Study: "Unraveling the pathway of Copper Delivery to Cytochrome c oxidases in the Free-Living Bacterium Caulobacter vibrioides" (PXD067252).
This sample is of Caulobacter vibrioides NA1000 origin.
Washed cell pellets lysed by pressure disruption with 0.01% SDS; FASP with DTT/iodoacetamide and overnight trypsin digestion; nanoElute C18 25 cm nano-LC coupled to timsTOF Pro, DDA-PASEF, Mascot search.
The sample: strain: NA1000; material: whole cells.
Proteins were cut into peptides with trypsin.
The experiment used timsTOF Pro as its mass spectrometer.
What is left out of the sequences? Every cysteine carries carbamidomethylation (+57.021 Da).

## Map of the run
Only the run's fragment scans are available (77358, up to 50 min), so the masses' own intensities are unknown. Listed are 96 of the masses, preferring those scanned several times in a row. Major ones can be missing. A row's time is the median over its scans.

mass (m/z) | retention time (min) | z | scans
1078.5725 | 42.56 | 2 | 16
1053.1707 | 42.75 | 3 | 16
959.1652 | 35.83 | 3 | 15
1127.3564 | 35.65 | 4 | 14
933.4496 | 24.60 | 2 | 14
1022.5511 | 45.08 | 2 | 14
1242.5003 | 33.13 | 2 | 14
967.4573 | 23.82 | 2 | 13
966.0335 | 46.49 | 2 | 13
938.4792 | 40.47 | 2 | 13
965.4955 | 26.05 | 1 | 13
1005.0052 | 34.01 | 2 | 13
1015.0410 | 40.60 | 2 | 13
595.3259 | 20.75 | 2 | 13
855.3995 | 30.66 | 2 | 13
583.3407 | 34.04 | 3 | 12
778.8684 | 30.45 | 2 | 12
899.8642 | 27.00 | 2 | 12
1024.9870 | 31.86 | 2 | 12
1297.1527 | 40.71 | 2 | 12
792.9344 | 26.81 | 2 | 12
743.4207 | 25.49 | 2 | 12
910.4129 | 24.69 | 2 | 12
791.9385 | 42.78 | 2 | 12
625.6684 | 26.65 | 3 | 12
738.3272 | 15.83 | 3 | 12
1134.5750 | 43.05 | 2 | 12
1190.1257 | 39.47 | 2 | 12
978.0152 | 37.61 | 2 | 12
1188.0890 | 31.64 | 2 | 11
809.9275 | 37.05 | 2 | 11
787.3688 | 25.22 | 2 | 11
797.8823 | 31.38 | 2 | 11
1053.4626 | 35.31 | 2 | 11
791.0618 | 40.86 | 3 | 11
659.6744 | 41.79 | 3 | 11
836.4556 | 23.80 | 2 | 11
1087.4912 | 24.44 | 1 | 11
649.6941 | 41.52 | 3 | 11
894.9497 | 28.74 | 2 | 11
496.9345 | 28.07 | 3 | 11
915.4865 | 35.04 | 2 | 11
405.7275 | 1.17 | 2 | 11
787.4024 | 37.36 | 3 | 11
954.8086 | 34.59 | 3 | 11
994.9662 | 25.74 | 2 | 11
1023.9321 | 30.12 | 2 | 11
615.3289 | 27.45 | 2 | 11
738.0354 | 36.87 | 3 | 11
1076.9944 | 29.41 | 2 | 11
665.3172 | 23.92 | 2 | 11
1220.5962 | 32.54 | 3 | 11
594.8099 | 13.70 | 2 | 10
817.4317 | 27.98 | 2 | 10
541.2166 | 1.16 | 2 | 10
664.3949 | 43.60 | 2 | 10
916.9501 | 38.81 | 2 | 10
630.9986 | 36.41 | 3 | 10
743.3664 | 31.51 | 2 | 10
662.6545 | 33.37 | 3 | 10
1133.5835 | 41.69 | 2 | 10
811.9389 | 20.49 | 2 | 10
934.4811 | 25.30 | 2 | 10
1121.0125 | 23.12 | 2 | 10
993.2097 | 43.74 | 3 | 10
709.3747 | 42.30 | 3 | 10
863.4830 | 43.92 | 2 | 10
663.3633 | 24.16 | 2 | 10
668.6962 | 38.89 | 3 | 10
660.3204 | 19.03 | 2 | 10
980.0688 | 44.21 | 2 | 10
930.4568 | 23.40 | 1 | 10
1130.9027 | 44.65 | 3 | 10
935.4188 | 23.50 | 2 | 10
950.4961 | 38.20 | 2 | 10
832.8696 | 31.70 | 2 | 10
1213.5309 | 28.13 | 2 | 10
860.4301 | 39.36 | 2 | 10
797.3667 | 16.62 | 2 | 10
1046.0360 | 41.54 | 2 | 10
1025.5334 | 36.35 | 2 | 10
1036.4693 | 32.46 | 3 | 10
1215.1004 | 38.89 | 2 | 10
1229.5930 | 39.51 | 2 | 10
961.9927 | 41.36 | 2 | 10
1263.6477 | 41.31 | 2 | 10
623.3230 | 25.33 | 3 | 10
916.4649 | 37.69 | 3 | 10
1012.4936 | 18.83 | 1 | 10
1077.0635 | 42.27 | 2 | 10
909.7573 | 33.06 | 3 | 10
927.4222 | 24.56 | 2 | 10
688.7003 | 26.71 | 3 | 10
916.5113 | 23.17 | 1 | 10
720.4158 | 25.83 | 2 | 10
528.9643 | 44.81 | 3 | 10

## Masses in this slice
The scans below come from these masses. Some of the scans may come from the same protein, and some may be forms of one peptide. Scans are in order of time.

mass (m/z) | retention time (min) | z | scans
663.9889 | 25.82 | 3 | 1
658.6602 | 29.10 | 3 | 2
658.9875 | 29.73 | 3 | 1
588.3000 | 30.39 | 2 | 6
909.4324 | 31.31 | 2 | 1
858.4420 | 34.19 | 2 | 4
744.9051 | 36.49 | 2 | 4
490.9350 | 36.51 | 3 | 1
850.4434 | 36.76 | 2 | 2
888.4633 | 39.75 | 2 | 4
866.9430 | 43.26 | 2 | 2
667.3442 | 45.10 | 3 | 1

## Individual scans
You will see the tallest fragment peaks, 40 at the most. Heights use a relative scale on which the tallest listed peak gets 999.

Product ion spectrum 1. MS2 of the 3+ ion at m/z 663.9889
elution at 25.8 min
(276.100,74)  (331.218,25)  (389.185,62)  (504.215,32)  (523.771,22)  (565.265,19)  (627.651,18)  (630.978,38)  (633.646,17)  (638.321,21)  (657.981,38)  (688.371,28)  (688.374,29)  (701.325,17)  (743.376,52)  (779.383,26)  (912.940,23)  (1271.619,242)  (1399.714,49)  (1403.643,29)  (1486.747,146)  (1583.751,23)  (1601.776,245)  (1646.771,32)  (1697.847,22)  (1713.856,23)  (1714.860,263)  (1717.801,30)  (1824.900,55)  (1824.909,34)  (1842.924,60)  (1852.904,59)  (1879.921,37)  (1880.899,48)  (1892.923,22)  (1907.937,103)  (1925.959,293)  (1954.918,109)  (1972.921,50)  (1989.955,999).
Top hit: M[+15.9949]QIDSKPEELDEIDRR
Confidence: confident
Explained peaks: 331.218 y2 +RR, 688.374 y5 +EID, 1271.619 y10, 1399.714 y11 +K, 1486.747 y12 +S, 1601.776 y13 +D, 1714.860 y14 +I, 1842.924 y15 +Q, 276.100 b2 +M[+15.9949]Q, 389.185 b3 +I, 504.215 b4 +D, 1583.751 y13-H2O, 1697.847 y14-NH3, 1824.909 y15-H2O, 701.325 b6-H2O, 657.981 prec-H2O+++, 1989.955 prec

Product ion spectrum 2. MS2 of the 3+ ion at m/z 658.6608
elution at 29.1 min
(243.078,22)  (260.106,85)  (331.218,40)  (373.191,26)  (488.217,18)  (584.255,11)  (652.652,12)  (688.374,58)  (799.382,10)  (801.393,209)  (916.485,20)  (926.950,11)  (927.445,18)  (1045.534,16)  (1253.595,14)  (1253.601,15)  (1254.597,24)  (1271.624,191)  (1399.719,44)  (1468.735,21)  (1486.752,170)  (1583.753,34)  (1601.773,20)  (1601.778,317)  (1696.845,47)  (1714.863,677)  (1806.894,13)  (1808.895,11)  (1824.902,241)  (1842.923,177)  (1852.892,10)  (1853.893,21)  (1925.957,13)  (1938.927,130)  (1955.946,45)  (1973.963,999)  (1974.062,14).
Against scan 1, the neutral mass is about 15.98 Da lighter. Shared peaks include scan 1's y2, y5, y10, y11, y12, y13, y14 and y15. Moved by the same mass: that scan's b3 to 373.191.
Top hit: MQIDSKPEELDEIDRR
Confidence: confident
Explained peaks: 331.218 y2 +RR, 688.374 y5 +EID, 916.485 y7 +LD, 1045.534 y8 +E, 1271.624 y10 +PE, 1399.719 y11 +K, 1486.752 y12 +S, 1601.778 y13 +D, 801.393 y13++, 1714.863 y14 +I, 1842.923 y15 +Q, 260.106 b2 +MQ, 373.191 b3 +I, 488.217 b4 +D, 1254.597 y10-NH3, 1468.735 y12-H2O, 1583.753 y13-H2O, 1696.845 y14-H2O, 1824.902 y15-H2O, 243.078 b2-NH3, 652.652 prec-H2O+++, 1973.963 prec, 584.255 internal PEELD

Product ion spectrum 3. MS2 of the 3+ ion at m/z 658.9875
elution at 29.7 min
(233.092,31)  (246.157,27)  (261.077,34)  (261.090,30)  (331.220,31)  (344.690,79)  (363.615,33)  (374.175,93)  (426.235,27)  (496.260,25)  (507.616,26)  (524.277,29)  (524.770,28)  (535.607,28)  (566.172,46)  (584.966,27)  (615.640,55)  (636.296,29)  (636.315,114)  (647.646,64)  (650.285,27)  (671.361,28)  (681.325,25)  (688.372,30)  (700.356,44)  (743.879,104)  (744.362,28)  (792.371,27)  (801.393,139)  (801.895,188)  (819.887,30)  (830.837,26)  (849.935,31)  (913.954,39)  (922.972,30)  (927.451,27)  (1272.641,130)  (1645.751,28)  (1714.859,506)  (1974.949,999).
Compared with scan 2, this peptide measures about 0.98 Da heavier. Shared peaks include scan 2's y2, y5 and y14. Shifted by that mass: scan 2's b2 to 261.090, b3 to 374.175.
Top hit: MQ[+0.9840]IDSKPEELDEIDRR
Confidence: likely
Other candidates: MQIDSKPEELDEIDRR isolated at M+1 [unlikely]
The extra dalton could be deamidation or an isotope peak.
Explained peaks under the best match: 331.220 y2 +RR, 688.372 y5 +EID, 344.690 y5++, 636.315 y10++, 700.356 y11++ +K, 743.879 y12++ +S, 1714.859 y14 +ID, 261.090 b2 +MQ[+0.9840], 374.175 b3 +I, 233.092 a2, 1974.949 prec

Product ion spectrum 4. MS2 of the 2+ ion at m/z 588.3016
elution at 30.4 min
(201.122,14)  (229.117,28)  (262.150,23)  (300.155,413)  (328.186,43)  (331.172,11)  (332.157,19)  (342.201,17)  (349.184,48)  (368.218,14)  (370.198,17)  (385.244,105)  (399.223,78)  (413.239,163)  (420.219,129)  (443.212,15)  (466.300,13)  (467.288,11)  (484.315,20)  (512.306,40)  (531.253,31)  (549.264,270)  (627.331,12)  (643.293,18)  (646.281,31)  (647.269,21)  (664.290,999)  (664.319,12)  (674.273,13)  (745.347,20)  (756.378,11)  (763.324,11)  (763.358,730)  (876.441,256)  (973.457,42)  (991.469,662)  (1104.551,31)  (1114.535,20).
Top hit: AIDLVDEASSR
Confidence: confident
Explained peaks: 262.150 y2 +SR, 349.184 y3 +S, 420.219 y4 +A, 549.264 y5 +E, 664.290 y6 +D, 763.358 y7 +V, 876.441 y8 +L, 991.469 y9 +D, 1104.551 y10 +I, 300.155 b3 +AID, 413.239 b4 +L, 512.306 b5 +V, 627.331 b6 +D, 756.378 b7 +E, 331.172 y3-H2O, 332.157 y3-NH3, 531.253 y5-H2O, 646.281 y6-H2O, 647.269 y6-NH3, 745.347 y7-H2O, 973.457 y9-H2O, 385.244 a4, 484.315 a5, 201.122 internal ID-CO, 229.117 internal ID, 328.186 internal DLV, 342.201 internal IDL, 443.212 internal DLVD

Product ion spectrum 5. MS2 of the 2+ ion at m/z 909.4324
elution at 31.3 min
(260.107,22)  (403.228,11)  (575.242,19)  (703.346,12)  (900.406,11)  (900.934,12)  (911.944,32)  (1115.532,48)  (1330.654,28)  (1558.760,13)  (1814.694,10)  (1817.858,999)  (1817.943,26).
Compared with scan 2, this peptide measures about 156.11 Da lighter. Recurring here: scan 2's b2. Shifted by that mass: that scan's y10 to 1115.532 (y9 here), y12 to 1330.654 (y11 here), y14 to 1558.760 (y13 here).
Top hit: MQIDSKPEELDEIDR
Confidence: probable
Explained peaks: 403.228 y3 +IDR, 1115.532 y9, 1330.654 y11 +SK, 1558.760 y13 +ID, 260.107 b2 +MQ, 575.242 b5 +IDS, 703.346 b6 +K, 900.934 prec-NH3++, 1817.858 prec

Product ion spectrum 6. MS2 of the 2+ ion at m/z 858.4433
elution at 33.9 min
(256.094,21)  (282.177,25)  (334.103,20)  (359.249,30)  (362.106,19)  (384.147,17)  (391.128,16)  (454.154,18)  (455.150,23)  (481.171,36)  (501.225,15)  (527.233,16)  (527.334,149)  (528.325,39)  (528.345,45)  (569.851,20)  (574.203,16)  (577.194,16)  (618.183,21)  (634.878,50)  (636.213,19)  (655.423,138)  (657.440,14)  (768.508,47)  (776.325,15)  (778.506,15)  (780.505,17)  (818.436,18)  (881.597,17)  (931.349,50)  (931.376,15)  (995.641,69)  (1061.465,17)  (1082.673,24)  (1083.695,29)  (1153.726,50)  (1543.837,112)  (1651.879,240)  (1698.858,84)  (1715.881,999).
Top hit: GDGAM[+15.9949]DASNLLKPALAR
Confidence: confident
Explained peaks: 527.334 y5, 655.423 y6 +K, 768.508 y7 +L, 881.597 y8 +L, 995.641 y9 +N, 1082.673 y10 +S, 634.878 y12++ +DA, 1543.837 y15 +GAM[+15.9949], 1061.465 b11, 931.349 b10-NH3, 1715.881 prec, 391.128 internal DGAM[+15.9949]

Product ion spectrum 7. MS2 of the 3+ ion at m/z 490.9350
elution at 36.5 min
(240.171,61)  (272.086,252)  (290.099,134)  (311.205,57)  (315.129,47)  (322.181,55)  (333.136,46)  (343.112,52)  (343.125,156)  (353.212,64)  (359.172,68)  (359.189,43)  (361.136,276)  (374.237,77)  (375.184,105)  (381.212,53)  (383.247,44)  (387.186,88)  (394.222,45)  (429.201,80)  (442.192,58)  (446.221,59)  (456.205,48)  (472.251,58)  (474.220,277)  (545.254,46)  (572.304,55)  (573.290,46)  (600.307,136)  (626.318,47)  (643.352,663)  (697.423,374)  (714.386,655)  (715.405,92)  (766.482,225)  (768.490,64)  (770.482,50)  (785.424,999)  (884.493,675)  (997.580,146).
Top hit: ISDSAIVAAAT[-18.0106]LSNR
Confidence: unlikely
Explained peaks: 572.304 y5, 643.352 y6 +A, 322.181 y6++, 714.386 y7 +A, 785.424 y8 +A, 884.493 y9 +V, 997.580 y10 +I, 474.220 b5, 359.172 y3-NH3, 472.251 y4-NH3, 626.318 y6-NH3, 456.205 b5-H2O, 446.221 a5, 272.086 internal SDS-H2O, 290.099 internal SDS, 361.136 internal SDSA, 387.186 internal DSAI

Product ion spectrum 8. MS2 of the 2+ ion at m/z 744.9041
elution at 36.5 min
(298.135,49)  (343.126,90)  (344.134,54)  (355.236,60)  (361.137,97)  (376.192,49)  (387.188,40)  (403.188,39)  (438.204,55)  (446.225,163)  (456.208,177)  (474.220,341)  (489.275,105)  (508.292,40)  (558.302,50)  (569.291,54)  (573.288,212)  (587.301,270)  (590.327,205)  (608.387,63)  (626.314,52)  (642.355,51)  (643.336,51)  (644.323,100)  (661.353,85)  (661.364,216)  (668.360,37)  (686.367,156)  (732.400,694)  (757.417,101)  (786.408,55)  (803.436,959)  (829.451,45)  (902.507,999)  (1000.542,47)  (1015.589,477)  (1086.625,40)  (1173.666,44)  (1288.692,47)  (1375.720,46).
Top hit: ISDSAIVAAATLSNR
Confidence: confident
Explained peaks: 376.192 y3 +SNR, 489.275 y4 +L, 590.327 y5 +T, 661.364 y6 +A, 732.400 y7 +A, 803.436 y8 +A, 902.507 y9 +V, 1015.589 y10 +I, 508.292 y10++, 1086.625 y11 +A, 1173.666 y12 +S, 1288.692 y13 +D, 1375.720 y14 +S, 403.188 b4, 474.220 b5 +A, 587.301 b6 +I, 686.367 b7 +V, 757.417 b8 +A, 1000.542 b11 +AAT, 573.288 y5-NH3, 786.408 y8-NH3, 298.135 b3-H2O, 456.208 b5-H2O, 569.291 b6-H2O, 668.360 b7-H2O, 446.225 a5, 355.236 internal AIVA, 361.137 internal SDSA, 387.188 internal DSAI

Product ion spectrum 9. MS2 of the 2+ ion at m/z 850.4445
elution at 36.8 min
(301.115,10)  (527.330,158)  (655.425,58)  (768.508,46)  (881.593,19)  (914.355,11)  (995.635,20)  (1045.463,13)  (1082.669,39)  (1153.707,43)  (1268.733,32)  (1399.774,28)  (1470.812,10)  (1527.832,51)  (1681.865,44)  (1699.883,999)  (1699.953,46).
Compared with scan 6, this peptide measures about 16.00 Da lighter. Shared peaks include scan 6's y5, y6, y7, y8, y9 and y10. Shifted by that mass: scan 6's b11 to 1045.463, y15 to 1527.832.
Top hit: GDGAMDASNLLKPALAR
Confidence: confident
Explained peaks: 527.330 y5, 655.425 y6 +K, 768.508 y7 +L, 881.593 y8 +L, 995.635 y9 +N, 1082.669 y10 +S, 1153.707 y11 +A, 1268.733 y12 +D, 1399.774 y13 +M, 1470.812 y14 +A, 1527.832 y15 +G, 301.115 b4, 1045.463 b11, 1699.883 prec

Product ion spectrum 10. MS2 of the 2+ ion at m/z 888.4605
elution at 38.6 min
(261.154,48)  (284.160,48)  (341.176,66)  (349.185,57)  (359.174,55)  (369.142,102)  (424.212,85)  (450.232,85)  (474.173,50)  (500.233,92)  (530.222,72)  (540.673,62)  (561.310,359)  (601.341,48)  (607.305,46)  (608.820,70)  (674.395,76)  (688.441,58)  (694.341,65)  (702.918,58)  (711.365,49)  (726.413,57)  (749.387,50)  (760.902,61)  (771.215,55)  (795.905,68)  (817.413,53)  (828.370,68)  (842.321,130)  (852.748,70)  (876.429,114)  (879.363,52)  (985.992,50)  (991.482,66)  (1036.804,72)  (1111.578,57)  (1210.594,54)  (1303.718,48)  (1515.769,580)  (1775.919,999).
Against scan 4, the neutral mass is about 600.32 Da heavier. Shared peaks include that scan's y3, y8 and y9.
Top hit: FLPDKAIDLVDEASSR
Confidence: probable
Explained peaks: 349.185 y3 +SSR, 876.429 y8, 991.482 y9 +D, 1515.769 y14, 601.341 b5, 749.387 b14-NH3++, 1775.919 prec

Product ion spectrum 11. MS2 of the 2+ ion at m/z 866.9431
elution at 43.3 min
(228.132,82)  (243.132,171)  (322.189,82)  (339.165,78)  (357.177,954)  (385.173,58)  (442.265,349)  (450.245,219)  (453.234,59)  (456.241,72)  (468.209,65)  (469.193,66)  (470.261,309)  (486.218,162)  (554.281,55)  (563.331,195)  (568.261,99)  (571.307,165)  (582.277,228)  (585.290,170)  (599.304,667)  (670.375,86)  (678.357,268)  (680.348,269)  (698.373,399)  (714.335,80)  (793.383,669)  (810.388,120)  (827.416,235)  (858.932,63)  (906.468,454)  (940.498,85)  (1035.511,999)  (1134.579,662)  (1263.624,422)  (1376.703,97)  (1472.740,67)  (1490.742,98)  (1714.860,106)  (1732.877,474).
Top hit: LENLEVEIDDLQFR
Confidence: confident
Explained peaks: 322.189 y2 +FR, 450.245 y3 +Q, 563.331 y4 +L, 678.357 y5 +D, 793.383 y6 +D, 906.468 y7 +I, 1035.511 y8 +E, 1134.579 y9 +V, 1263.624 y10 +E, 1376.703 y11 +L, 1490.742 y12 +N, 243.132 b2 +LE, 357.177 b3 +N, 470.261 b4 +L, 599.304 b5 +E, 698.373 b6 +V, 827.416 b7 +E, 940.498 b8 +I, 680.348 y11-NH3++, 1472.740 y12-H2O, 339.165 b3-H2O, 453.234 b4-NH3, 582.277 b5-NH3, 442.265 a4, 571.307 a5, 670.375 a6, 1732.877 prec, 228.132 internal NL, 486.218 internal ENLE

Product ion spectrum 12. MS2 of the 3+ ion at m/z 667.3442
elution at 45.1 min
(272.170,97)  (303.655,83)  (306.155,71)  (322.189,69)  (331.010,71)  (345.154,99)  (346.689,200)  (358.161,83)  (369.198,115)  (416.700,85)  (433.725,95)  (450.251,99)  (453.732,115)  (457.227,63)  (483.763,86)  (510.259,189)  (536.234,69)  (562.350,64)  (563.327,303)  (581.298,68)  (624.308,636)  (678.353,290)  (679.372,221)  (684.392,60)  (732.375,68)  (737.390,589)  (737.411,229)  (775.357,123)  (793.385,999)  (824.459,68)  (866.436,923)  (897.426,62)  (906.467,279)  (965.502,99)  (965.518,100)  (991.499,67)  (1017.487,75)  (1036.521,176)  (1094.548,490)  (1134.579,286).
Against scan 11, this peptide measures about 267.14 Da heavier. Recurring here: scan 11's y2, y3, y4, y5, y6, y7 and y9. Shifted by that mass: scan 11's b2 to 510.259 (b4 here), b3 to 624.308 (b5 here), b4 to 737.390 (b6 here), b5 to 866.436 (b7 here), b6 to 965.502 (b8 here).
Top hit: [-17.0265]-QRLENLEVEIDDLQFR
Confidence: confident
Explained peaks: 322.189 y2 +FR, 450.251 y3 +Q, 563.327 y4 +L, 678.353 y5 +D, 793.385 y6 +D, 906.467 y7 +I, 453.732 y7++, 1134.579 y9 +VE, 510.259 b4, 624.308 b5 +N, 737.390 b6 +L, 369.198 b6++, 866.436 b7 +E, 433.725 b7++, 965.502 b8 +V, 1094.548 b9 +E, 1017.487 y8-H2O, 303.655 b5-H2O++, 358.161 internal EVE, 457.227 internal VEID

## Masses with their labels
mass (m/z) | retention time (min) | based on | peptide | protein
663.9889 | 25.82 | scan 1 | M[+15.9949]QIDSKPEELDEIDRR | clpB
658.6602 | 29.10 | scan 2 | MQIDSKPEELDEIDRR | clpB
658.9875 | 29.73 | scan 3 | MQ[+0.9840]IDSKPEELDEIDRR (uncertain) | clpB
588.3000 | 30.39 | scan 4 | AIDLVDEASSR | clpB
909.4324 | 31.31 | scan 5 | MQIDSKPEELDEIDR | clpB
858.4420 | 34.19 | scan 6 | GDGAM[+15.9949]DASNLLKPALAR | clpB
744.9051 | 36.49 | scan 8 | ISDSAIVAAATLSNR | clpB
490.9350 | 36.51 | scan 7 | ISDSAIVAAAT[-18.0106]LSNR (only a guess) | clpB, if the peptide is right
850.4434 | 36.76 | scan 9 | GDGAMDASNLLKPALAR | clpB
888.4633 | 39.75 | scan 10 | FLPDKAIDLVDEASSR | clpB
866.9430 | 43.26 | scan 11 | LENLEVEIDDLQFR | clpB
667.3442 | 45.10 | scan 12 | [-17.0265]-QRLENLEVEIDDLQFR | clpB

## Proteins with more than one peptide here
- Scans 1, 2, 3, 4, 5, 6, 8, 9, 10, 11 and 12: 8 peptides of Chaperone protein ClpB (clpB, Q9A9T4). These scans cover residues 289-305, 365-379, 385-400, 403-418 and 439-454 of its 859 residues. Scan 7 may belong here too.